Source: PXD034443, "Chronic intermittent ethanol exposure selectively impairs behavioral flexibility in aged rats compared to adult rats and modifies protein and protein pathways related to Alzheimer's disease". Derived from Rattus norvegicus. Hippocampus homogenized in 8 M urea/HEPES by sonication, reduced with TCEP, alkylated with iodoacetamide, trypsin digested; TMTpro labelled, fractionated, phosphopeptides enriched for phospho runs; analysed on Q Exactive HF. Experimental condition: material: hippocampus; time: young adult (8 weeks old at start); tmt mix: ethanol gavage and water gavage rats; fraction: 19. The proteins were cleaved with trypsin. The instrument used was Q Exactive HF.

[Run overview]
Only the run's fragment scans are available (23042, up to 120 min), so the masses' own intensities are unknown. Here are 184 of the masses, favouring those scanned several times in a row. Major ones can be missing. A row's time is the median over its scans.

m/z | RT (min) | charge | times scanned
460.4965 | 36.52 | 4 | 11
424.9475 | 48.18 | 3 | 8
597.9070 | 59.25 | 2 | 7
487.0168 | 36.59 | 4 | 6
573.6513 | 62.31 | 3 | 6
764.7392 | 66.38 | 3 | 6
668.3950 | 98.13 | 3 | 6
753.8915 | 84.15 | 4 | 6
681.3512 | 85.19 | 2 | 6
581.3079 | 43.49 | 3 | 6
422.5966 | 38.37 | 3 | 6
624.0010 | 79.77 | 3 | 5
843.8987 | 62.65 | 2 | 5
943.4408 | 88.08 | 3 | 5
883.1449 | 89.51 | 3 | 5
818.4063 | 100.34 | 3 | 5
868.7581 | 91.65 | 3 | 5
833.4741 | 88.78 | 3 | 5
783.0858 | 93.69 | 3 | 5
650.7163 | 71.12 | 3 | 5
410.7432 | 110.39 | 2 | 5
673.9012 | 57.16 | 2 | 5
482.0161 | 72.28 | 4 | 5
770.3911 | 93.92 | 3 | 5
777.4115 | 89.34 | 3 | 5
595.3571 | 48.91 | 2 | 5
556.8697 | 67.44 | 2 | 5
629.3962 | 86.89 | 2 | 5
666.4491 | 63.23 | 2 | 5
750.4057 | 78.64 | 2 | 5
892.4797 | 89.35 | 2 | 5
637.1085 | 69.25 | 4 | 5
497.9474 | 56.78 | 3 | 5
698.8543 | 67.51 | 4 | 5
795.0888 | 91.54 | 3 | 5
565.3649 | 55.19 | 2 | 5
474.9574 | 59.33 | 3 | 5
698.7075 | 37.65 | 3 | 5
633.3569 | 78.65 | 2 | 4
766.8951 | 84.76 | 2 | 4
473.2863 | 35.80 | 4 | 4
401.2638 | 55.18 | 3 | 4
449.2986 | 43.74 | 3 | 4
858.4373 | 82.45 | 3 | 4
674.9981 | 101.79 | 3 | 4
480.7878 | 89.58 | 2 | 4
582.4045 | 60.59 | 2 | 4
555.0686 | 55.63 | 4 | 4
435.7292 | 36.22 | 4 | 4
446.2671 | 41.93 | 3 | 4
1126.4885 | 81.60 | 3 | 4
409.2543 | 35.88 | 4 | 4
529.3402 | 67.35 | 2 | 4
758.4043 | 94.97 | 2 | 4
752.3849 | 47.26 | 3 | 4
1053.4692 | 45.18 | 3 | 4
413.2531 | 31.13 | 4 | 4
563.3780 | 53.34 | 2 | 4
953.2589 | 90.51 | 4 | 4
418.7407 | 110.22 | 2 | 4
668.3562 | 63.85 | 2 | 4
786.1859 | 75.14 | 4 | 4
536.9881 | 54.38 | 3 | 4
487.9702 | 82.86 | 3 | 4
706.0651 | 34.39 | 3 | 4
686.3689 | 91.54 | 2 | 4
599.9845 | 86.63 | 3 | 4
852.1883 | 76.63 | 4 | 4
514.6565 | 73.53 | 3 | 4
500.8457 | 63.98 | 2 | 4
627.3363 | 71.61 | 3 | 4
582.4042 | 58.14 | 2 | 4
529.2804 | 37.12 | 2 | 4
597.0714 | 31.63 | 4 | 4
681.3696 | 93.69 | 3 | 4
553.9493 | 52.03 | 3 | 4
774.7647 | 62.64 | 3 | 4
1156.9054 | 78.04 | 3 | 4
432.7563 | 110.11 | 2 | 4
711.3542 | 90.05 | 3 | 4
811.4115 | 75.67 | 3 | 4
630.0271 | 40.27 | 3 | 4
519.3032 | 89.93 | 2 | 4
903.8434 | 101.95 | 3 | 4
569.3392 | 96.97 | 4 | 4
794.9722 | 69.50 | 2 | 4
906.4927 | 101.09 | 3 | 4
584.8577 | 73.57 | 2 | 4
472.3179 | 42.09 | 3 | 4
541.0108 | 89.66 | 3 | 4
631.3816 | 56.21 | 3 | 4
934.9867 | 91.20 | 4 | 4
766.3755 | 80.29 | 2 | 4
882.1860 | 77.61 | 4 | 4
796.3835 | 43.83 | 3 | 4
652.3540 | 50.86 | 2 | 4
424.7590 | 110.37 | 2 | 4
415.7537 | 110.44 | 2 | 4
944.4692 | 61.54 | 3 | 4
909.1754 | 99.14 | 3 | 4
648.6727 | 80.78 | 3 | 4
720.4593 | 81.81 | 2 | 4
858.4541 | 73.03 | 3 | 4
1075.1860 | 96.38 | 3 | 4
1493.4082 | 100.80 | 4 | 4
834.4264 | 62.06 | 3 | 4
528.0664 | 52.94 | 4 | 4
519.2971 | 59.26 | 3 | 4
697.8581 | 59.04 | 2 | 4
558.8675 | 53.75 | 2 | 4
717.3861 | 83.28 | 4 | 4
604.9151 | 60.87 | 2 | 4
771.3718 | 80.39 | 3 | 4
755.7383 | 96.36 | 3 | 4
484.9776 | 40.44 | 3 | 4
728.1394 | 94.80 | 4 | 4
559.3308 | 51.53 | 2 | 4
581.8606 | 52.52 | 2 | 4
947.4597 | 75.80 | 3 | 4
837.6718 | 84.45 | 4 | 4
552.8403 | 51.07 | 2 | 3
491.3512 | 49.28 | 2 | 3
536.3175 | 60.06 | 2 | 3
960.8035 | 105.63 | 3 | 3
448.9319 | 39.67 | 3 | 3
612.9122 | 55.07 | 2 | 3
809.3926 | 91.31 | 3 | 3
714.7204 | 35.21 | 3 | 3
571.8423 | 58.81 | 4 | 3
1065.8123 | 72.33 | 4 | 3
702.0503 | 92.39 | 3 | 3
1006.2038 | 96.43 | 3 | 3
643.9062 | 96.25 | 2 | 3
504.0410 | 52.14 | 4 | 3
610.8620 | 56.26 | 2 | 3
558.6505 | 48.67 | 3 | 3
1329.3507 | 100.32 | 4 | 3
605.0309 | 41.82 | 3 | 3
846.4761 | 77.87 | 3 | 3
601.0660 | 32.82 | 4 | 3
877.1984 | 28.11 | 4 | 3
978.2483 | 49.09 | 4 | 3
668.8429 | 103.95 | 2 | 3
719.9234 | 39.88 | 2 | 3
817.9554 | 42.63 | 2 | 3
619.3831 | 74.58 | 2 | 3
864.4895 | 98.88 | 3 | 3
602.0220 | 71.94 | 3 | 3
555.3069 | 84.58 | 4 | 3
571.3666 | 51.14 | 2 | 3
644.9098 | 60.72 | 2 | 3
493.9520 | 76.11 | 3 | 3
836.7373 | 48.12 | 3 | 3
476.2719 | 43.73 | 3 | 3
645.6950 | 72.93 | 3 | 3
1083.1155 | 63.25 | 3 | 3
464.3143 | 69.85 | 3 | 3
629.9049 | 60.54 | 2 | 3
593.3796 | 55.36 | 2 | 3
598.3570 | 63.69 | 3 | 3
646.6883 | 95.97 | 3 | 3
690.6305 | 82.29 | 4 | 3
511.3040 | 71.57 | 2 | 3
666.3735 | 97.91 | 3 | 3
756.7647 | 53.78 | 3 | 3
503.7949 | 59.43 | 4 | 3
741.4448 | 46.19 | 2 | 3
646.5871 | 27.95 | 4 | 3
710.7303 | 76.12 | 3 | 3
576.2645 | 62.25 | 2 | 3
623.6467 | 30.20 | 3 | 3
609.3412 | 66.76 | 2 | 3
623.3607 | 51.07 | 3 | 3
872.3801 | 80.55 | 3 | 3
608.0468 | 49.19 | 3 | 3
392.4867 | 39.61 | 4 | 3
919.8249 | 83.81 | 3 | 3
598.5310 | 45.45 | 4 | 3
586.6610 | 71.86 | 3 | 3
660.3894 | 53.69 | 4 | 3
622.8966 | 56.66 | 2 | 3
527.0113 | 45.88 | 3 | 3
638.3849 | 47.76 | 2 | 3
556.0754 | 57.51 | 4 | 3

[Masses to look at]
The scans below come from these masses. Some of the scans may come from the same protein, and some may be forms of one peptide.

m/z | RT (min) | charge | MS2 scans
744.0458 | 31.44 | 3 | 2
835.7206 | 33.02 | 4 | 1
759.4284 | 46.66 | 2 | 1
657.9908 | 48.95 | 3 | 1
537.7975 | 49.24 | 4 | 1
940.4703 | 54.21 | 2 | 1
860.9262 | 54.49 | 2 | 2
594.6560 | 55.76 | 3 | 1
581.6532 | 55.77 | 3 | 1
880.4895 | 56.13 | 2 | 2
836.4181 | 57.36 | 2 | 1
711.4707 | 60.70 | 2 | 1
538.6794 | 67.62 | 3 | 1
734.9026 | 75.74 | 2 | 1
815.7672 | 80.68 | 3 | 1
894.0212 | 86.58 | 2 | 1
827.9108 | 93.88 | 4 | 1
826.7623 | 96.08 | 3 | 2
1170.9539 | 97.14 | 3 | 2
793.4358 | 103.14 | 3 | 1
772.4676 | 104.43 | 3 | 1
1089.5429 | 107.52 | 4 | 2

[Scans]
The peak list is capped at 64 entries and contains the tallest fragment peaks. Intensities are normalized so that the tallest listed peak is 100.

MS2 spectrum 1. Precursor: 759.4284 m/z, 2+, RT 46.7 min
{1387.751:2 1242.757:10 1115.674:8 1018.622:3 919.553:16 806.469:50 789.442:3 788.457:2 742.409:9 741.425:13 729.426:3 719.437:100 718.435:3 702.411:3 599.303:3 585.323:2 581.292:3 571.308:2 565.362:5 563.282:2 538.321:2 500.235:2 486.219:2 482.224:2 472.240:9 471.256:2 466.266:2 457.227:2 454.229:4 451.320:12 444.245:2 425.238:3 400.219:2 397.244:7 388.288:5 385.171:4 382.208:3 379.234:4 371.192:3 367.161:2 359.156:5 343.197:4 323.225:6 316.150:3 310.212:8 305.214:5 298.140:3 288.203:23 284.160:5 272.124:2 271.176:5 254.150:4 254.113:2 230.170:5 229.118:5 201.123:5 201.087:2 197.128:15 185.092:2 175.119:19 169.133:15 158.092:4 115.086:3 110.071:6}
Ion assignments:
ion	m/z
y1 +K[TMTpro]	451.320
y2 +N	565.362
y4 +PG	719.437
y5 +S	806.469
y6 +L	919.553
y7 +V	1018.622
y8 +P	1115.674
b2 +LD	229.118
b3 +S	316.150
b5 +SP	500.235
b6 +V	599.303
y4-NH3	702.411
y5-H2O	788.457
y5-NH3	789.442
b3-H2O	298.140
b4-H2O	385.171
b5-H2O	482.224
b6-H2O	581.292
a2	201.123
a5	472.240
a6	571.308
PV-CO internal	169.133
SP internal	185.092
PV internal	197.128
SSP-H2O internal	254.113
SSP internal	272.124
SPV internal	284.160
PVL internal	310.212
SSPV internal	371.192
SPVL internal	397.244
intact tag	305.214
Candidate sequences:
1. LDSSPVLSPGNK[TMTpro] (99%)
From: Misshapen-like kinase 1 (Mink1, F1LP90)

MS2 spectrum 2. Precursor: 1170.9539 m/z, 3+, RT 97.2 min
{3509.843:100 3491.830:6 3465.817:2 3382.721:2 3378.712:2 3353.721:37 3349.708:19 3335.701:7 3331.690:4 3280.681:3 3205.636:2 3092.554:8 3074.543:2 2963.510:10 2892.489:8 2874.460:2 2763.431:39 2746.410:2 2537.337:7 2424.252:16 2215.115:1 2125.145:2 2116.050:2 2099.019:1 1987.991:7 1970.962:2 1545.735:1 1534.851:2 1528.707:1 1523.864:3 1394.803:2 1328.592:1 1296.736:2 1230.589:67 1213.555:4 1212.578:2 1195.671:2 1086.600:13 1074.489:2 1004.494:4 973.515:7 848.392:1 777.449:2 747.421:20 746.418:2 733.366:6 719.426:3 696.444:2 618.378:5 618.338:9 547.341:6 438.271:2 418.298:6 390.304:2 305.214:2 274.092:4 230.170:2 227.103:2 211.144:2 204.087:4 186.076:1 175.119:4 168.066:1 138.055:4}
Ion assignments:
ion	m/z
y1 +R	175.119
y6	618.338
y7 +D	733.366
y8 +D	848.392
y9 +R	1004.494
y11 +PE	1230.589
y14 +TVD	1545.735
y18	1987.991
y19 +Q	2116.050
y20 +V	2215.115
b1 +[TMTpro]-L	418.298
b2 +E	547.341
b3 +A	618.378
b4 +E	747.421
b6 +PE	973.515
b7 +L	1086.600
b9 +PL	1296.736
b11 +VQ	1523.864
y11-H2O	1212.578
y11-NH3	1213.555
y12-NH3	1328.592
y14-NH3	1528.707
y18-NH3	1970.962
y19-NH3	2099.019
y25-H2O	2746.410
a1	390.304
a4	719.426
PLVQ internal	438.271
intact tag	305.214
Candidate sequences:
1. [TMTpro]-LEAEPELPLVQPVFVTVDPERDDVAAMAR (99%)
From: Thymidine phosphorylase (Sco2, A0A8I5ZWG1)

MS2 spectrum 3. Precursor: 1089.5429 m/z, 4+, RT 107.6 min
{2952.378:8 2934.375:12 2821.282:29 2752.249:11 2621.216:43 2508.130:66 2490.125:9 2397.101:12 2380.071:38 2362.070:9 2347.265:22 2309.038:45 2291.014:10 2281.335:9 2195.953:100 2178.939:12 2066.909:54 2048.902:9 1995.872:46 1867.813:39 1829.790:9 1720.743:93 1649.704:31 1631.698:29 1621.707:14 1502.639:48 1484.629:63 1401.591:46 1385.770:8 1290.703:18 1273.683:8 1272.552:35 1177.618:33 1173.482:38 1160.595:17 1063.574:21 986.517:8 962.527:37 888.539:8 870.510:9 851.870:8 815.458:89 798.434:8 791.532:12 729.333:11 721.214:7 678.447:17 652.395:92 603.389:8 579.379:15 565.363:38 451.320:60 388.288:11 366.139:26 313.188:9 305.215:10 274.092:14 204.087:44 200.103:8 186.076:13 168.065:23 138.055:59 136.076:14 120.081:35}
Ion assignments:
ion	m/z
y1 +K[TMTpro]	451.320
y2 +N	565.363
y3 +S	652.395
y4 +Y	815.458
y5 +F	962.527
y6 +T	1063.574
y7 +N	1177.618
y8 +I	1290.703
b6	729.333
b10	1173.482
b11 +V	1272.552
b12 +E	1401.591
b13 +T	1502.639
b14 +F	1649.704
b15 +A	1720.743
b16 +F	1867.813
b17 +Q	1995.872
b18 +A	2066.909
b19 +E	2195.953
b20 +I	2309.038
b21 +A	2380.071
b22 +Q	2508.130
b23 +L	2621.216
b24 +M	2752.249
b26 +SL	2952.378
y4-NH3	798.434
y7-NH3	1160.595
y8-NH3	1273.683
y9-H2O	1385.770
b13-H2O	1484.629
b14-H2O	1631.698
b15-H2O²⁺	851.870
b18-H2O	2048.902
b19-NH3	2178.939
b20-H2O	2291.014
b21-H2O	2362.070
b22-H2O	2490.125
b25-H2O	2821.282
b26-H2O	2934.375
a14	1621.707
QA internal	200.103
IAQ internal	313.188
immonium F	120.081
immonium Y	136.076
intact tag	305.215
Candidate sequences:
1. PEEVHHGEEEVETFAFQAEIAQLMSLIINTFYSNK[TMTpro] (90%)
2. EPEVHHGEEEVETFAFQAEIAQLMSLIINTFYSNK[TMTpro] (10%)
Two adjacent residues could be the other way round.
From: Heat shock protein HSP 90-beta (Hsp90ab1, P34058)

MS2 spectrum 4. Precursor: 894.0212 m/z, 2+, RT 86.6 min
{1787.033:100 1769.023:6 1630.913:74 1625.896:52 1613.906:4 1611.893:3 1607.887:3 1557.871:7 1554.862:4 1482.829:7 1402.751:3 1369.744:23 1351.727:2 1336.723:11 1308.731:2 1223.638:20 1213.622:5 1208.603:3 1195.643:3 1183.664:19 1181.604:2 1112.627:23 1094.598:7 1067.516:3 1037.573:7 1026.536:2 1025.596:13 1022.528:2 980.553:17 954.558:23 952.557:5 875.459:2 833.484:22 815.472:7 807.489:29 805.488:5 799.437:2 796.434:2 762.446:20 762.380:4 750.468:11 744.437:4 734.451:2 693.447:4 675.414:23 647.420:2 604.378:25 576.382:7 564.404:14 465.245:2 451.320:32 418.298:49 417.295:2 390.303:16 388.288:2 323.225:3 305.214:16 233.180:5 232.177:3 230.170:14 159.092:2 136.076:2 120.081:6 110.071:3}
Ion assignments:
ion	m/z
y1 +K[TMTpro]	451.320
y2 +I	564.404
y3 +E	693.447
y4 +G	750.468
y5 +G	807.489
y6 +F	954.558
y7 +A	1025.596
y8 +S	1112.627
y9 +A	1183.664
y10 +W	1369.744
b1 +[TMTpro]-L	418.298
b2 +W	604.378
b3 +A	675.414
b4 +S	762.446
b5 +A	833.484
b6 +F	980.553
b7 +G	1037.573
b8 +G	1094.598
b9 +E	1223.638
b10 +I	1336.723
y10-H2O	1351.727
b4-H2O	744.437
b5-H2O	815.472
a1	390.303
a2	576.382
a3	647.420
a4	734.451
a5	805.488
a6	952.557
a9	1195.643
a10	1308.731
precursor	1787.033
immonium F	120.081
immonium W	159.092
intact tag	305.214
Candidate sequences:
1. [TMTpro]-LWASAFGGEIK[TMTpro] (99%)
From: Voltage-dependent calcium channel subunit alpha-2/delta-3 (Cacna2d3, Q8CFG5)

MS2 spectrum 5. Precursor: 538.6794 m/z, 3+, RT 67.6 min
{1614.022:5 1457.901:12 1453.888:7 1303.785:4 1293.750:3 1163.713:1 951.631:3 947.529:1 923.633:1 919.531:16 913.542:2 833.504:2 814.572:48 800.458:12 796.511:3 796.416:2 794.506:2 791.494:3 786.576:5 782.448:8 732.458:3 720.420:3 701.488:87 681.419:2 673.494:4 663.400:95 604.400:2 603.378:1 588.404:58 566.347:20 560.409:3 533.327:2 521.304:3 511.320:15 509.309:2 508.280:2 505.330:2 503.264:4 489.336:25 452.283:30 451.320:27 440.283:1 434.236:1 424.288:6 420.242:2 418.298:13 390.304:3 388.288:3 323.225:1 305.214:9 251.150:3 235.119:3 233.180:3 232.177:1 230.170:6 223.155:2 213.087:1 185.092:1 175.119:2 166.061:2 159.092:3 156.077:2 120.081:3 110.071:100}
Ion assignments:
ion	m/z
y1 +K[TMTpro]	451.320
y2 +D	566.347
y3 +P	663.400
y4 +H	800.458
y5 +L	913.542
b1 +[TMTpro]-L	418.298
b2 +A	489.336
b3 +V	588.404
b4 +L	701.488
b5 +L	814.572
b6 +H	951.631
b8 +PD	1163.713
y4-H2O	782.448
a1	390.304
a3	560.409
a4	673.494
a5	786.576
a6	923.633
precursor	1614.022
PD-CO internal	185.092
PD internal	213.087
LH-CO internal	223.155
HP internal	235.119
LH internal	251.150
immonium H	110.071
intact tag	305.214
Candidate sequences:
1. [TMTpro]-LAVLLHPDK[TMTpro] (99%)
From: DnaJ homolog subfamily C member 27 (Dnajc27, Q6IML7)

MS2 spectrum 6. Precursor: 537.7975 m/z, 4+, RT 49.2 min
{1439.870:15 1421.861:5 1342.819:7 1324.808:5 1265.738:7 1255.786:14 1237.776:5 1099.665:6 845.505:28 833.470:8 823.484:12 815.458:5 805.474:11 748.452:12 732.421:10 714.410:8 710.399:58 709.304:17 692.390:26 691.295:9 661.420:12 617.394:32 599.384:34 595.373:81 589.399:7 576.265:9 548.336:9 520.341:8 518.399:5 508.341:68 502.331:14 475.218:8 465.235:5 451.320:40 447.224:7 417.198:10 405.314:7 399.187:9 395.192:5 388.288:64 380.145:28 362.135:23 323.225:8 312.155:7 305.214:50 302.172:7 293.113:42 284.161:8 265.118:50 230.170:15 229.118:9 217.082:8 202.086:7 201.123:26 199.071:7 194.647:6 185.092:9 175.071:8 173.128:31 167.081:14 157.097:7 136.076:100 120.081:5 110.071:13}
Ion assignments:
ion	m/z
y1 +K[TMTpro]	451.320
y2 +G	508.341
y3 +S	595.373
y4 +D	710.399
y5 +L	823.484
y6 +K[TMTpro]	1255.786
y7 +S	1342.819
y8 +P	1439.870
b2 +YE	293.113
b3 +S	380.145
b6 +LTD	709.304
y4-H2O	692.390
y5-H2O	805.474
y6-H2O	1237.776
y7-H2O	1324.808
y8-H2O	1421.861
b3-H2O	362.135
b4-H2O	475.218
b5-H2O	576.265
b6-H2O	691.295
a2	265.118
PS-CO internal	157.097
PS-H2O internal	167.081
SL-CO internal	173.128
PS internal	185.092
ES-H2O internal	199.071
SL internal	201.123
ES internal	217.082
LD internal	229.118
SLT-H2O internal	284.161
SLT internal	302.172
SLTD internal	417.198
SK[TMTpro]-H2O internal	502.331
SK[TMTpro] internal	520.341
PSK[TMTpro]-H2O internal	599.384
PSK[TMTpro] internal	617.394
K[TMTpro]LD internal	661.420
DPSK[TMTpro] internal	732.421
SK[TMTpro]LD internal	748.452
PSK[TMTpro]LD internal	845.505
immonium Y	136.076
intact tag	305.214
Candidate sequences:
1. YESLTDPSK[TMTpro]LDSGK[TMTpro] (99%)
From: Heat shock protein HSP 90-beta (Hsp90ab1, P34058) (or a close relative)

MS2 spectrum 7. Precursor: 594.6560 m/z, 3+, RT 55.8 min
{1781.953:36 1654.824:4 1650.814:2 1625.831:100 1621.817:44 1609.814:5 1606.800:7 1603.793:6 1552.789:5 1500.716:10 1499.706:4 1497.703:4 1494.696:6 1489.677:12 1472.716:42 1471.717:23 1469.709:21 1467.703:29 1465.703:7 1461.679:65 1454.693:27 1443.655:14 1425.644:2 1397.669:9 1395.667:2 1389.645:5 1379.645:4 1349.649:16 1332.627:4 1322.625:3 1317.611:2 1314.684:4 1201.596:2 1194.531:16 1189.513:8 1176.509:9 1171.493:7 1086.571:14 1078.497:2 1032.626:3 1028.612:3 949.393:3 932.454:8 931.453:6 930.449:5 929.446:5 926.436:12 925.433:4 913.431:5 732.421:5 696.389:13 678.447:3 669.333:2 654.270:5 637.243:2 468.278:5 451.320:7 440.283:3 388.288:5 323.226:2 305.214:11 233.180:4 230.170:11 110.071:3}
Ion assignments:
ion	m/z
y1 +K[TMTpro]	451.320
y3 +LN	678.447
y6 +QEE[Cation:Na]	1086.571
y7 +D	1201.596
y8 +I	1314.684
b1 +[TMTpro]-Y	468.278
b3 +ID	696.389
a1	440.283
precursor	1781.953
intact tag	305.214
Candidate sequences:
1. [TMTpro]-YIDQEELNK[TMTpro] with a sodium ion in place of a proton (+21.982 Da) (unlocalised) (40%)
From: Heat shock protein HSP 90-beta (Hsp90ab1, P34058) (or a close relative), if the peptide is right

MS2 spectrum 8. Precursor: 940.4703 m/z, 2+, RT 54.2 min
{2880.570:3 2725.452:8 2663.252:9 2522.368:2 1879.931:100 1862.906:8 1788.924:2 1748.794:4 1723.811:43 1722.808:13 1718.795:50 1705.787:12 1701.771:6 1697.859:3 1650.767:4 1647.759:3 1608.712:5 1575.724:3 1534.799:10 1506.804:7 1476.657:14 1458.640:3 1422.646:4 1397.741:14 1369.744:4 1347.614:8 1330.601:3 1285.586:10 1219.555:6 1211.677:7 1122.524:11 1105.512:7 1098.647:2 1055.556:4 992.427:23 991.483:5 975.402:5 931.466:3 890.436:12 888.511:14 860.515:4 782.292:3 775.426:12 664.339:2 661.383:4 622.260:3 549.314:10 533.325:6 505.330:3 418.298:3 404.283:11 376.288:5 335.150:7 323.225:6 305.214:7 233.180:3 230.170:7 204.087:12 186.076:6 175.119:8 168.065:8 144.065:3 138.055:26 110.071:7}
Ion assignments:
ion	m/z
y1 +R	175.119
y2 +C[Carbamidomethyl]	335.150
y5 +GTE	622.260
y6 +C[Carbamidomethyl]	782.292
y8 +PL	992.427
y9 +L	1105.512
y10 +N	1219.555
y11 +Q	1347.614
y12 +E	1476.657
b1 +[TMTpro]-V	404.283
b2 +E	533.325
b3 +Q	661.383
b4 +N	775.426
b5 +L	888.511
b7 +PL	1098.647
y8-NH3	975.402
y12-H2O	1458.640
a1	376.288
a2	505.330
a5	860.515
precursor-H2O²⁺	931.466
precursor	1879.931
intact tag	305.214
Candidate sequences:
1. [TMTpro]-VEQNLPLC[Carbamidomethyl]GTEC[Carbamidomethyl]R (99%)
From: Protein AAR2 homolog (Aar2, A0A0G2K0P7)

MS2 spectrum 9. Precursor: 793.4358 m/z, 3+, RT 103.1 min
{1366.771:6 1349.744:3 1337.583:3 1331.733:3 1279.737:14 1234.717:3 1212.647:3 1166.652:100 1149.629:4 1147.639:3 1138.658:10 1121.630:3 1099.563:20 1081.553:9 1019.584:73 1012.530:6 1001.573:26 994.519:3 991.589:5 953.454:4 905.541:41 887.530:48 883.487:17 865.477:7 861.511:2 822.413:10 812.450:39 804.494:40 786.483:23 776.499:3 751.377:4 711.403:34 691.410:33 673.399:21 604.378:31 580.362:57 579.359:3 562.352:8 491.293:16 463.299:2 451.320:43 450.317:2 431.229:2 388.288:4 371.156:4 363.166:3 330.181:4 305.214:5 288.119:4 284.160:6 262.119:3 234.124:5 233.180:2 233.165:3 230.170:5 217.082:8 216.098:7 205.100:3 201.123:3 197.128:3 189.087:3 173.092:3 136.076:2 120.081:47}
Ion assignments:
ion	m/z
y1 +K[TMTpro]	451.320
y2 +E	580.362
y3 +M	711.403
y4 +T	812.450
y5 +A	883.487
y6 +E	1012.530
y7 +S	1099.563
y8 +I	1212.647
b1 +[TMTpro]-W	491.293
b2 +I	604.378
b3 +S	691.410
b4 +L	804.494
b5 +T	905.541
b6 +N	1019.584
b7 +F	1166.652
b8 +I	1279.737
b9 +S	1366.771
y2-H2O	562.352
y5-H2O	865.477
y6-H2O	994.519
y7-H2O	1081.553
b3-H2O	673.399
b4-H2O	786.483
b5-H2O	887.530
b6-H2O	1001.573
b7-NH3	1149.629
b9-NH3	1349.744
a1	463.299
a4	776.499
a6	991.589
a7	1138.658
AT internal	173.092
SE-CO internal	189.087
IS internal	201.123
TN internal	216.098
SE internal	217.082
NF-CO internal	234.124
NF internal	262.119
SEA internal	288.119
TNF internal	363.166
immonium F	120.081
intact tag	305.214
Candidate sequences:
1. [TMTpro]-WISLTNFISEATMEK[TMTpro] (99%)
From: Protein AAR2 homolog (Aar2, A0A0G2K0P7)

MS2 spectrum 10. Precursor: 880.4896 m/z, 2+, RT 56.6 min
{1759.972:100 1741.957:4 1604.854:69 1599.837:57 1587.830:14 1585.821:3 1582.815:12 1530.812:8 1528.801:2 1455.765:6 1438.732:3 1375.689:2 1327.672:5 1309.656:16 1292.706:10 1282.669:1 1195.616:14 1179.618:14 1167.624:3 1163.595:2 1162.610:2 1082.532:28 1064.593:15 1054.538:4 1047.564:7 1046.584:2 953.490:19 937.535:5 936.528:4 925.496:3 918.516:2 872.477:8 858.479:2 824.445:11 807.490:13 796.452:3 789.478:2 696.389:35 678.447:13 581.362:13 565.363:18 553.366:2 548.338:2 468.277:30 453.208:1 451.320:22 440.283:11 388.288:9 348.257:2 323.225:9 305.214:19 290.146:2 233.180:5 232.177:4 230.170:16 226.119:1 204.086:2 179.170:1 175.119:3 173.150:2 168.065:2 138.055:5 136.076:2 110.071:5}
Ion assignments:
ion	m/z
y1 +K[TMTpro]	451.320
y2 +N	565.363
y3 +L	678.447
y4 +E	807.490
y5 +E	936.528
y6 +Q	1064.593
y7 +D	1179.618
y8 +I	1292.706
b1 +[TMTpro]-Y	468.277
b2 +I	581.362
b3 +D	696.389
b4 +Q	824.445
b5 +E	953.490
b6 +E	1082.532
b7 +L	1195.616
b8 +N	1309.656
y2-NH3	548.338
y4-H2O	789.478
y5-H2O	918.516
y6-H2O	1046.584
y6-NH3	1047.564
a1	440.283
a2	553.366
a4	796.452
a5	925.496
a6	1054.538
a7	1167.624
precursor	1759.972
immonium Y	136.076
intact tag	305.214
y5+i	937.535
Candidate sequences:
1. [TMTpro]-YIDQEELNK[TMTpro] (99%)
From: Heat shock protein HSP 90-beta (Hsp90ab1, P34058) (or a close relative)

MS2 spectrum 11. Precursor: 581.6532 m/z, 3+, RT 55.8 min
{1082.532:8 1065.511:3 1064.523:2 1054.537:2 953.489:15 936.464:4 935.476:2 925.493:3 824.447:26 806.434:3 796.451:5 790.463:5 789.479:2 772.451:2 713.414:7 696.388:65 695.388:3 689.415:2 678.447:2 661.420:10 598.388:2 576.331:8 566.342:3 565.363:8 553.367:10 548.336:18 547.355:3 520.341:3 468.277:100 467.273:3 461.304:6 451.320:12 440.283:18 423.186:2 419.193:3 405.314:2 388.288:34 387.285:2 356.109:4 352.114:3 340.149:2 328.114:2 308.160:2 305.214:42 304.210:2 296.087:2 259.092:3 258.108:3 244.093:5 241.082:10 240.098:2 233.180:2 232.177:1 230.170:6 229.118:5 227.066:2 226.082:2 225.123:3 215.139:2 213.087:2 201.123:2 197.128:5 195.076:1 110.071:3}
Against scan 10, the neutral mass is about 17.03 Da lighter. The peaks in common include that scan's b1, b3, b4, b5, b6 and y1. Moved by the same mass: scan 10's y2 to 548.336, y3 to 661.420, y4 to 790.463.
Ion assignments:
ion	m/z
y1 +K[TMTpro]	451.320
y2 +N[Ammonia-loss]	548.336
y3 +L	661.420
y4 +E	790.463
b1 +[TMTpro]-Y	468.277
b3 +ID	696.388
b4 +Q	824.447
b5 +E	953.489
b6 +E	1082.532
y4-H2O	772.451
b4-H2O	806.434
b5-H2O	935.476
b5-NH3	936.464
b6-H2O	1064.523
b6-NH3	1065.511
a1	440.283
a2	553.367
a4	796.451
a5	925.493
a6	1054.537
ID-CO internal	201.123
ID internal	229.118
QE-H2O internal	240.098
EE-H2O internal	241.082
DQ internal	244.093
QE internal	258.108
EE internal	259.092
ELN[Ammonia-loss] internal	340.149
intact tag	305.214
Candidate sequences:
1. [TMTpro]-YIDQEELN[Ammonia-loss]K[TMTpro] (50%)
From: Heat shock protein HSP 90-beta (Hsp90ab1, P34058) (or a close relative), if the peptide is right

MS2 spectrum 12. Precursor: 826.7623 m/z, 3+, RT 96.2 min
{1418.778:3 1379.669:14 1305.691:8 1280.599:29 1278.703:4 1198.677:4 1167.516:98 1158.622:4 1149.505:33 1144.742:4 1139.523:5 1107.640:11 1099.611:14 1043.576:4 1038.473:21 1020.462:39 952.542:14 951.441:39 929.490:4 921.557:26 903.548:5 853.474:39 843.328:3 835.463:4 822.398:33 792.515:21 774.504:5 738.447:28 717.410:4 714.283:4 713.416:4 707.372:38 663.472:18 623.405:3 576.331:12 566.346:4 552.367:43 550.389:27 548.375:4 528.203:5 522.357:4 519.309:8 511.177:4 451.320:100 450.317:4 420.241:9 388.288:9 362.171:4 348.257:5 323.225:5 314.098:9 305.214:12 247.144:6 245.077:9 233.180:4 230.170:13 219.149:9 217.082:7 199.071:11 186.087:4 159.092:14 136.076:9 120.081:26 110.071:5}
Ion assignments:
ion	m/z
y1 +K[TMTpro]	451.320
y2 +T	552.367
y3 +W	738.447
y4 +D	853.474
y5 +V	952.542
y6 +F	1099.611
y7 +V	1198.677
b1 +[TMTpro]-D	420.241
b2 +V	519.309
b3 +G	576.331
b4 +M	707.372
b5 +D	822.398
b6 +E	951.441
b7 +S	1038.473
b8 +E	1167.516
b9 +I	1280.599
b10 +V	1379.669
y4-H2O	835.463
b7-H2O	1020.462
b8-H2O	1149.505
a8	1139.523
ES-H2O internal	199.071
ES internal	217.082
VF-CO internal	219.149
DE internal	245.077
VF internal	247.144
FVD internal	362.171
immonium F	120.081
immonium W	159.092
intact tag	305.214
Candidate sequences:
1. [TMTpro]-DVGMDESEIVFVDWTK[TMTpro] (99%)
From: Alpha-1-acid glycoprotein (Orm1, P02764)

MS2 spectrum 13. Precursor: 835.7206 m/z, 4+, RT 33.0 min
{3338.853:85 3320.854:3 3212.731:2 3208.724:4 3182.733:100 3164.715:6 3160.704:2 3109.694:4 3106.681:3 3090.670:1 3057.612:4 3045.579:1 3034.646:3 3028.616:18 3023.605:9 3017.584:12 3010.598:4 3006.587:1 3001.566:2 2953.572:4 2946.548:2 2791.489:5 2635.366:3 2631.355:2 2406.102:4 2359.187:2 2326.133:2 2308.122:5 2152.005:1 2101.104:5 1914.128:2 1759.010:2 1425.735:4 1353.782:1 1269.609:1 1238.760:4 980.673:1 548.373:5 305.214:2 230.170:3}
Ion assignments:
ion	m/z
y2 +PK[TMTpro]	548.373
y3 +K[TMTpro]	980.673
y5 +EE	1238.760
y6 +D	1353.782
b7	1425.735
intact tag	305.214
Candidate sequences:
1. [TMTpro]-GEK[TMTpro]EEEDK[TMTpro]EDEEK[TMTpro]PK[TMTpro] (90%)
From: Heat shock protein HSP 90-beta (Hsp90ab1, P34058)

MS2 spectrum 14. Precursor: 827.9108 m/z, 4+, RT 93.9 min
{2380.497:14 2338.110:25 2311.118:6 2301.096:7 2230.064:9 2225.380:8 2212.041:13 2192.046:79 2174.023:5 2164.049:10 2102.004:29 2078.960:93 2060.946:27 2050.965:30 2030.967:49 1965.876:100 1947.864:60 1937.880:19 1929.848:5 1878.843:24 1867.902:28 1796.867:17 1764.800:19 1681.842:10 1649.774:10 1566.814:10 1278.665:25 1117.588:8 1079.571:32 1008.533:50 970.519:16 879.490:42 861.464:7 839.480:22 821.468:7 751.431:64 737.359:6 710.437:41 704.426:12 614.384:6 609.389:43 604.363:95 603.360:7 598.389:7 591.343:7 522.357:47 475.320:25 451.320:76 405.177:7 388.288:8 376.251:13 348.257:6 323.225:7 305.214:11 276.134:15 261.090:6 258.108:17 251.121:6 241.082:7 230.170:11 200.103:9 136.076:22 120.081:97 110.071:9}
Ion assignments:
ion	m/z
y1 +K[TMTpro]	451.320
y2 +A	522.357
y3 +S	609.389
y4 +T	710.437
y5 +E	839.480
y6 +M	970.519
y7 +F	1117.588
y13	1796.867
y14 +A	1867.902
y15 +Y	2030.967
y16 +A	2102.004
y17 +Q	2230.064
y18 +A	2301.096
b1 +[TMTpro]-A	376.251
b2 +V	475.320
b3 +E	604.363
b4 +F	751.431
b5 +Q	879.490
b6 +E	1008.533
b7 +A	1079.571
b9 +QA	1278.665
b12 +YAD[Cation:Na]	1649.774
b13 +D	1764.800
b14 +N	1878.843
b15 +S	1965.876
b16 +L	2078.960
b17 +L	2192.046
y5-H2O	821.468
y17-H2O	2212.041
b15-H2O	1947.864
b16-H2O	2060.946
b17-H2O	2174.023
a1	348.257
a15	1937.880
a16	2050.965
a17	2164.049
AQ internal	200.103
QE internal	258.108
ME internal	261.090
FQ internal	276.134
EFQ internal	405.177
immonium F	120.081
immonium Y	136.076
intact tag	305.214
Candidate sequences:
1. [TMTpro]-AVEFQEAQAYADDNSLLFMETSAK[TMTpro] with a sodium ion in place of a proton (+21.982 Da); the site is not settled (90%)
From: a variant or close relative of Ras-related protein Rab-5A (Rab5a, M0RC99)

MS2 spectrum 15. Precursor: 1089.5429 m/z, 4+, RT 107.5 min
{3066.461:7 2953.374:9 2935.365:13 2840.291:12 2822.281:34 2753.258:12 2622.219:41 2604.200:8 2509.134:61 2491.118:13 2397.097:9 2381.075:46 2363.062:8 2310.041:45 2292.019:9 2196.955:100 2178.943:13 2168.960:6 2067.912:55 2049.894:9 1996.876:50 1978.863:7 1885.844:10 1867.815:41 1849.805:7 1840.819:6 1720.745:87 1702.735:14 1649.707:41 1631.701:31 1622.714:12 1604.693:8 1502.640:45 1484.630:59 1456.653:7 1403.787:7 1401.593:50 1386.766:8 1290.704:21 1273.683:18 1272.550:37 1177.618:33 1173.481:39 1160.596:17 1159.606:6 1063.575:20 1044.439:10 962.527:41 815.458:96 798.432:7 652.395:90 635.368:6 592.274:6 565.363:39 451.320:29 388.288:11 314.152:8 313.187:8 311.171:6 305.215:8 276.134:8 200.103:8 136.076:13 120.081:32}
Same precursor as scan 3 and at about the same time. Shared peaks include that scan's y1, y2, y3, y4, y5, y6, y7 and y8.
Ion assignments:
ion	m/z
y1 +K[TMTpro]	451.320
y2 +N	565.363
y3 +S	652.395
y4 +Y	815.458
y5 +F	962.527
y6 +T	1063.575
y7 +N	1177.618
y8 +I	1290.704
y9 +I	1403.787
b5	592.274
b9	1044.439
b10 +E	1173.481
b11 +V	1272.550
b12 +E	1401.593
b13 +T	1502.640
b14 +F	1649.707
b15 +A	1720.745
b16 +F	1867.815
y3-NH3	635.368
y4-NH3	798.432
y7-H2O	1159.606
y7-NH3	1160.596
y8-NH3	1273.683
y9-NH3	1386.766
b13-H2O	1484.630
b14-H2O	1631.701
b15-H2O	1702.735
b16-H2O	1849.805
b17-NH3	1978.863
b18-NH3	2049.894
b19-NH3	2178.943
b20-NH3	2292.019
b21-NH3	2363.062
b22-NH3	2491.118
b23-NH3	2604.200
b25-NH3	2822.281
b26-NH3	2935.365
QA internal	200.103
FQ internal	276.134
IAQ internal	313.187
immonium F	120.081
immonium Y	136.076
intact tag	305.215
Candidate sequences:
1. PEEVHHGEEEVETFAFQAEIAQLMSLIINTFYSNK[TMTpro] (75%)
2. EPEVHHGEEEVETFAFQAEIAQLMSLIINTFYSNK[TMTpro] (20%)
Two adjacent residues could be the other way round.
From: Heat shock protein HSP 90-beta (Hsp90ab1, P34058), if the peptide is right

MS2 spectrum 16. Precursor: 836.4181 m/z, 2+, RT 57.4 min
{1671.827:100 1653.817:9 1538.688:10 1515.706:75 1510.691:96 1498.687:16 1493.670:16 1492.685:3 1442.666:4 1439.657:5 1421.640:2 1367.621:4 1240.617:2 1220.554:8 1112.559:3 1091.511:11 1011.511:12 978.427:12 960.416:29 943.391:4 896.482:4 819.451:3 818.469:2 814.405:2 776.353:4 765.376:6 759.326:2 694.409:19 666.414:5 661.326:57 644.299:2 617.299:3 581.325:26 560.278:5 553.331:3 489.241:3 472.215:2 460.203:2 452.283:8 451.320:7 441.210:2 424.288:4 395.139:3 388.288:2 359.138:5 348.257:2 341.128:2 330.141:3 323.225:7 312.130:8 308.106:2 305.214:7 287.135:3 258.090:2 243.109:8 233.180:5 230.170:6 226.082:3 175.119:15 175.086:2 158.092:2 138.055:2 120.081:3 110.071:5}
Ion assignments:
ion	m/z
y1 +R	175.119
y4 +GQE	489.241
y5 +A	560.278
y6 +T	661.326
y7 +D	776.353
y8 +W[Oxidation]	978.427
y9 +I	1091.511
y10 +E	1220.554
b1 +[TMTpro]-F	452.283
b2 +E	581.325
b3 +I	694.409
b4 +W[Oxidation]	896.482
b5 +D	1011.511
b6 +T	1112.559
b8 +AG	1240.617
y1-NH3	158.092
y2-NH3	287.135
y4-NH3	472.215
y6-NH3	644.299
y7-NH3	759.326
y8-H2O	960.416
a1	424.288
a2	553.331
a3	666.414
precursor	1671.827
immonium F	120.081
intact tag	305.214
Candidate sequences:
1. [TMTpro]-FEIW[Oxidation]DTAGQER (90%)
From: Ras-related protein Rab-5A (Rab5a, M0RC99)

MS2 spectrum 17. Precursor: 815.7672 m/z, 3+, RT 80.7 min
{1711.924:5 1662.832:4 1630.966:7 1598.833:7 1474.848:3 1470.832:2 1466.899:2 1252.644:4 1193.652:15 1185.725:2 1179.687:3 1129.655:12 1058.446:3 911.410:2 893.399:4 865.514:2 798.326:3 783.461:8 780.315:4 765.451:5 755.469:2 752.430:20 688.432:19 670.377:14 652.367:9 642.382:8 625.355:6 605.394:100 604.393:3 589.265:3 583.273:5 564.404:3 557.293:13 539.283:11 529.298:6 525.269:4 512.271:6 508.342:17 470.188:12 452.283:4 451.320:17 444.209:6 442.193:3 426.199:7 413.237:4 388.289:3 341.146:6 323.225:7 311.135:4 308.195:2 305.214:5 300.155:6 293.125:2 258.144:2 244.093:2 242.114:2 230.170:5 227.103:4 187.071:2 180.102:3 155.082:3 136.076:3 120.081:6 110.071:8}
Ion assignments:
ion	m/z
y1 +K[TMTpro]	451.320
y2 +G	508.342
y3 +P	605.394
y4 +M[Oxidation]	752.430
y5 +I	865.514
y9	1193.652
y13	1662.832
b3 +SGL	258.144
b5 +GE	444.209
b6 +L	557.293
b7 +I	670.377
b8 +L	783.461
b12	1252.644
y4-CH4SO	688.432
y9-CH4SO	1129.655
y13-CH4SO	1598.833
y14-CH4SO	1711.924
b5-H2O	426.199
b6-H2O	539.283
b7-H2O	652.367
b8-H2O	765.451
a6	529.298
a7	642.382
a8	755.469
PG internal	155.082
GE internal	187.071
PE internal	227.103
PGS internal	242.114
EN internal	244.093
LGE internal	300.155
PEN internal	341.146
LGEL internal	413.237
PENE internal	470.188
PGSSIM[Oxidation] internal	589.265
intact tag	305.214
Candidate sequences:
1. SGLGELILPENEPGSSIM[Oxidation]PGK[TMTpro] (99%)
From: Fumarate hydratase, mitochondrial (Fh, P14408)

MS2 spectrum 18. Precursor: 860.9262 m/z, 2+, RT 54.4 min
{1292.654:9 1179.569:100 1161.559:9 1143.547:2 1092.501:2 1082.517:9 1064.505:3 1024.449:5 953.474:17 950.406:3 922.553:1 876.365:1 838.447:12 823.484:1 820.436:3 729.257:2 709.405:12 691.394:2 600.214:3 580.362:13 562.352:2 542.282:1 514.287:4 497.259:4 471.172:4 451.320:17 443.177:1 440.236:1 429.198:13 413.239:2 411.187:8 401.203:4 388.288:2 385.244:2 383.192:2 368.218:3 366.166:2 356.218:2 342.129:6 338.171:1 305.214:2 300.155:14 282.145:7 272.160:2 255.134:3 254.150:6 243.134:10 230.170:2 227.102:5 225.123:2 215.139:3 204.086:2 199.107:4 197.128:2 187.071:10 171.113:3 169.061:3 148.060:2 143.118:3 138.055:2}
Ion assignments:
ion	m/z
y1 +K[TMTpro]	451.320
y2 +E	580.362
y3 +E	709.405
y4 +E	838.447
y5 +D	953.474
y6 +E	1082.517
y7 +P	1179.569
y8 +L	1292.654
b2 +EG	187.071
b3 +L	300.155
b4 +E	429.198
b5 +L	542.282
y2-H2O	562.352
y3-H2O	691.394
y4-H2O	820.436
y6-H2O	1064.505
y7-H2O	1161.559
b2-H2O	169.061
b3-H2O	282.145
b4-H2O	411.187
a3	272.160
a4	401.203
a5	514.287
GL-CO internal	143.118
GL internal	171.113
PE-CO internal	199.107
LE-CO internal	215.139
LE-H2O internal	225.123
PE internal	227.102
LE internal	243.134
PED internal	342.129
LEL internal	356.218
GLEL internal	413.239
PEDE internal	471.172
PEDEE internal	600.214
PEDEEE internal	729.257
intact tag	305.214
Candidate sequences:
1. EGLELPEDEEEK[TMTpro] (99%)
From: Heat shock protein HSP 90-beta (Hsp90ab1, P34058) (or a close relative)

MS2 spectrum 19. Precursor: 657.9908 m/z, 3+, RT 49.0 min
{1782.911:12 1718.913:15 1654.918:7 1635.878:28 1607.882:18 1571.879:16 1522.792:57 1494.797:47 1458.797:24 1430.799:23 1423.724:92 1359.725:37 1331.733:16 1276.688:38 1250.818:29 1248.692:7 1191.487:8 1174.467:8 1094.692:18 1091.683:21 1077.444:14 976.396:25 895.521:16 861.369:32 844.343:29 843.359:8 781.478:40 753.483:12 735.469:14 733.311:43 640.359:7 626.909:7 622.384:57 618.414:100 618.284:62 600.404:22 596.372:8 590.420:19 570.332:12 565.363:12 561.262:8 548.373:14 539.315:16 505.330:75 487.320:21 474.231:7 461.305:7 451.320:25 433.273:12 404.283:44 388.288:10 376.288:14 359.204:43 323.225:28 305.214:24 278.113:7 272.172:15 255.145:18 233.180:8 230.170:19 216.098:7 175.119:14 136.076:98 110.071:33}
Ion assignments:
ion	m/z
y1 +R	175.119
y2 +P	272.172
y3 +S	359.204
y4 +D	474.231
y5 +S	561.262
y6 +G	618.284
y7 +D	733.311
y8 +Q	861.369
y9 +D	976.396
y10 +T	1077.444
y11 +N	1191.487
b1 +[TMTpro]-V	404.283
b2 +T	505.330
b3 +L	618.414
b4 +Y	781.478
b5 +N	895.521
y2-NH3	255.145
y8-H2O	843.359
y8-NH3	844.343
y11-NH3	1174.467
b2-H2O	487.320
b3-H2O	600.404
a1	376.288
a3	590.420
a4	753.483
NT internal	216.098
YN internal	278.113
immonium Y	136.076
intact tag	305.214
Candidate sequences:
1. [TMTpro]-VTLYNTDQDGSDSPR (99%)
From: Forkhead box J3 (Foxj3, A0ABK0LWJ7)

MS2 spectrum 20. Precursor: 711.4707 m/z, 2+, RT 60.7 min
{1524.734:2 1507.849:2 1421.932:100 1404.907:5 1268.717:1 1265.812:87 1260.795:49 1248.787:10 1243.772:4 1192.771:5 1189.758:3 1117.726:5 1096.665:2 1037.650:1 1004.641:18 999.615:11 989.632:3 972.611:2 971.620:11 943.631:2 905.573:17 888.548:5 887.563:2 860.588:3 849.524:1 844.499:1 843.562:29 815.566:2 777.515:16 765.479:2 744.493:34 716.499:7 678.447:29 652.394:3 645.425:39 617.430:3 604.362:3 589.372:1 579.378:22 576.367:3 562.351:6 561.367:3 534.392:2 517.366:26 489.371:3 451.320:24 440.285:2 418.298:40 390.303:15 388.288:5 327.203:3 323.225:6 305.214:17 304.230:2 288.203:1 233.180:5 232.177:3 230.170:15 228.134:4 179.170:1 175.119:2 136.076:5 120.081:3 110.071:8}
Ion assignments:
ion	m/z
y1 +K[TMTpro]	451.320
y2 +Q	579.378
y3 +V	678.447
y4 +V	777.515
y5 +Q	905.573
y6 +V	1004.641
b1 +[TMTpro]-L	418.298
b2 +V	517.366
b3 +Q	645.425
b4 +V	744.493
b5 +V	843.562
b6 +Q	971.620
y2-H2O	561.367
y2-NH3	562.351
y5-NH3	888.548
a1	390.303
a2	489.371
a3	617.430
a4	716.499
a5	815.566
a6	943.631
precursor	1421.932
VQ internal	228.134
VQV internal	327.203
intact tag	305.214
Candidate sequences:
1. [TMTpro]-LVQVVQK[TMTpro] (99%)
From: Thymidine phosphorylase (Sco2, A0A8I5ZWG1)

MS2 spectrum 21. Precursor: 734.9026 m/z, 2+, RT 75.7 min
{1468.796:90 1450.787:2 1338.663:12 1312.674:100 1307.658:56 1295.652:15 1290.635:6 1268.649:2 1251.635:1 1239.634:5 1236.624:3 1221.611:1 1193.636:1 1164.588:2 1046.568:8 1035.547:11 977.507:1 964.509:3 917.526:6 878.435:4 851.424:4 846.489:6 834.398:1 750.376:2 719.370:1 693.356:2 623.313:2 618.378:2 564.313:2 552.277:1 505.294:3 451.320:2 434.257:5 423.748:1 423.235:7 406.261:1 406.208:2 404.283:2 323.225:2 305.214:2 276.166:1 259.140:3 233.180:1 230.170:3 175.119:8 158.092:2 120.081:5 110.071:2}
Ion assignments:
ion	m/z
y1 +R	175.119
y2 +T	276.166
y3 +F	423.235
y4 +E	552.277
y5 +A	623.313
y7 +DL	851.424
y8 +L	964.509
y9 +A	1035.547
b1 +[TMTpro]-E	434.257
b2 +A	505.294
b3 +L	618.378
b5 +DL	846.489
b6 +A	917.526
b7 +E	1046.568
b8 +F	1193.636
y1-NH3	158.092
y2-NH3	259.140
y3-NH3	406.208
y6-NH3	719.370
y7-NH3	834.398
a1	406.261
precursor	1468.796
immonium F	120.081
intact tag	305.214
Candidate sequences:
1. [TMTpro]-EALDLAEFTR (99%)
From: FUN14 domain-containing protein 2 (Fundc2, A0ABK0L7N0)
Further peaks fit a co-eluting peptide: [TMTpro]-VC[Carbamidomethyl]EGQVLPEMEIHLQTDAEK[TMTpro], charge 4, m/z 734.39; its peaks: y1 451.320, b2 564.313, b3 693.356, b4 750.376, b5 878.435, b6 977.507

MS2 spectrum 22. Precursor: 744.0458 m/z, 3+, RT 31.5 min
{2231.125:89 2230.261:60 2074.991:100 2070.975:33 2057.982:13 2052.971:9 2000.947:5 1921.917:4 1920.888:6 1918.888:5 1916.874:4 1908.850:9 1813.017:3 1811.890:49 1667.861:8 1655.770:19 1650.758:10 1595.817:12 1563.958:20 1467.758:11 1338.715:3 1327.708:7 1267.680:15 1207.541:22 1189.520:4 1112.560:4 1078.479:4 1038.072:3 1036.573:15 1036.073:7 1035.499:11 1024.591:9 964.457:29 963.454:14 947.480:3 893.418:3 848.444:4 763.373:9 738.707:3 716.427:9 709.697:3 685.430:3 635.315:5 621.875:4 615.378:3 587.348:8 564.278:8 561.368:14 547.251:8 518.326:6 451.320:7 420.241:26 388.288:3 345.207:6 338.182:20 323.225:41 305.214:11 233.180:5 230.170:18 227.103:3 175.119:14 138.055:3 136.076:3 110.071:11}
Ion assignments:
ion	m/z
y1 +R	175.119
y2 +Y	338.182
y4 +PE	564.278
y5 +A	635.315
y6 +Q	763.373
y8 +AE	963.454
y9 +D	1078.479
b1 +[TMTpro]-N[Deamidated]	420.241
b4 +GK[TMTpro]D	1024.591
b6 +QD	1267.680
b7 +A	1338.715
b8 +E	1467.758
b9 +Q	1595.817
y4-NH3	547.251
y10-NH3	1189.520
immonium Y	136.076
intact tag	305.214
Candidate sequences:
1. [TMTpro]-N[Deamidated]GK[TMTpro]DQDAEQAPEYR (99%)
From: Myelin-oligodendrocyte glycoprotein (Mog, Q63345)

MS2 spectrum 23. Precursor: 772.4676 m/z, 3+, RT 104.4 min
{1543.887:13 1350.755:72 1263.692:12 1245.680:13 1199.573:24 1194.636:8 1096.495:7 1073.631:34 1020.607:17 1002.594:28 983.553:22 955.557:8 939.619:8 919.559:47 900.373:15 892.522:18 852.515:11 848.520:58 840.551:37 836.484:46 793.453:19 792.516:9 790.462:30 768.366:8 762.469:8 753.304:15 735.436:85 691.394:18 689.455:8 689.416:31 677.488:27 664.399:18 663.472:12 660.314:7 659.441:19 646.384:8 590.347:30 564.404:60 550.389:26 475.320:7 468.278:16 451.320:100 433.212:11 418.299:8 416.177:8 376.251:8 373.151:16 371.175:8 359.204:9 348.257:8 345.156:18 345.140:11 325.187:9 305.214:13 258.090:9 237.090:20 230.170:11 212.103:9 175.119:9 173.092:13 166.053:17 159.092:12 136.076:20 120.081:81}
Ion assignments:
ion	m/z
y1 +K[TMTpro]	451.320
y2 +L	564.404
y3 +L	677.488
y4 +Y	840.551
y5 +V	939.619
b1 +[TMTpro]-Y	468.278
b3 +PV	664.399
b4 +A	735.436
b5 +I	848.520
b6 +A	919.559
b7 +T	1020.607
b10 +AGD	1263.692
b3-H2O	646.384
b7-H2O	1002.594
b8-H2O	1073.631
b10-H2O	1245.680
AT internal	173.092
TAGD internal	345.140
immonium Y	136.076
intact tag	305.214
Candidate sequences:
1. [TMTpro]-YPVAIATAGDLVYLLK[TMTpro] (99%)
From: F-box/WD repeat-containing protein 8 (Fbxw8, P0DL28)

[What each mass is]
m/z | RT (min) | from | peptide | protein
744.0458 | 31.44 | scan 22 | [TMTpro]-N[Deamidated]GK[TMTpro]DQDAEQAPEYR | Mog
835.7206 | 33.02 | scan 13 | [TMTpro]-GEK[TMTpro]EEEDK[TMTpro]EDEEK[TMTpro]PK[TMTpro] | Hsp90ab1
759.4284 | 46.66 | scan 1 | LDSSPVLSPGNK[TMTpro] | Mink1
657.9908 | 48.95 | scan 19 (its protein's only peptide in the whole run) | [TMTpro]-VTLYNTDQDGSDSPR | Foxj3 (rests on one peptide)
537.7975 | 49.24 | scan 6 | YESLTDPSK[TMTpro]LDSGK[TMTpro] | Hsp90ab1 (or a close relative)
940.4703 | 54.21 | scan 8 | [TMTpro]-VEQNLPLC[Carbamidomethyl]GTEC[Carbamidomethyl]R | Aar2
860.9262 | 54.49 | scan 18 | EGLELPEDEEEK[TMTpro] | Hsp90ab1 (or a close relative)
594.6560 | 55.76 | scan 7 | [TMTpro]-YIDQEELNK[TMTpro] and a sodium ion in place of a proton (+21.982 Da), position not fixed by the fragments (only a guess) | Hsp90ab1 (or a close relative), if the peptide is right
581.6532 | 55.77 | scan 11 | [TMTpro]-YIDQEELN[Ammonia-loss]K[TMTpro] (uncertain) | Hsp90ab1 (or a close relative), if the peptide is right
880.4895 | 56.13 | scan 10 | [TMTpro]-YIDQEELNK[TMTpro] | Hsp90ab1 (or a close relative)
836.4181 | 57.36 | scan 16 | [TMTpro]-FEIW[Oxidation]DTAGQER | Rab5a
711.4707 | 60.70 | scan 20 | [TMTpro]-LVQVVQK[TMTpro] | Sco2
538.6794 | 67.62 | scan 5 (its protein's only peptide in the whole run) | [TMTpro]-LAVLLHPDK[TMTpro] | Dnajc27 (rests on one peptide)
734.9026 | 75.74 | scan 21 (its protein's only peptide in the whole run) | [TMTpro]-EALDLAEFTR | Fundc2 (rests on one peptide)
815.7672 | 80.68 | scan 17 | SGLGELILPENEPGSSIM[Oxidation]PGK[TMTpro] | Fh
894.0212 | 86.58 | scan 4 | [TMTpro]-LWASAFGGEIK[TMTpro] | Cacna2d3
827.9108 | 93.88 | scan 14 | [TMTpro]-AVEFQEAQAYADDNSLLFMETSAK[TMTpro] with a sodium ion in place of a proton (+21.982 Da); the site is not settled | a variant or close relative of Rab5a
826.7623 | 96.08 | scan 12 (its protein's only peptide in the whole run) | [TMTpro]-DVGMDESEIVFVDWTK[TMTpro] | Orm1 (rests on one peptide)
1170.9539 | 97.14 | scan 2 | [TMTpro]-LEAEPELPLVQPVFVTVDPERDDVAAMAR | Sco2
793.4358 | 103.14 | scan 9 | [TMTpro]-WISLTNFISEATMEK[TMTpro] | Aar2
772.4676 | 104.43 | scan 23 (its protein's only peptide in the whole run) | [TMTpro]-YPVAIATAGDLVYLLK[TMTpro] | Fbxw8 (rests on one peptide)
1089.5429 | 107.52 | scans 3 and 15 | PEEVHHGEEEVETFAFQAEIAQLMSLIINTFYSNK[TMTpro] | Hsp90ab1

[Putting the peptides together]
- Scans 2 and 20: 2 peptides of Thymidine phosphorylase (Sco2, A0A8I5ZWG1). These scans cover residues 136-171 of its 258 residues.
- Scans 3, 6, 10, 13 and 18: 5 peptides of Heat shock protein HSP 90-beta (Hsp90ab1, P34058). These scans cover residues 2-36, 56-69, 235-249, 276-284 and 539-550 of its 724 residues. 3 of the peptides could also come from a close relative. Scans 7, 11 and 15 may belong here too.
- Scans 8 and 9: 2 peptides of Protein AAR2 homolog (Aar2, A0A0G2K0P7). These scans cover residues 169-183 and 210-222 of its 420 residues.
- Scans 14 and 16: 2 peptides of Ras-related protein Rab-5A (Rab5a, M0RC99) or of its close relatives.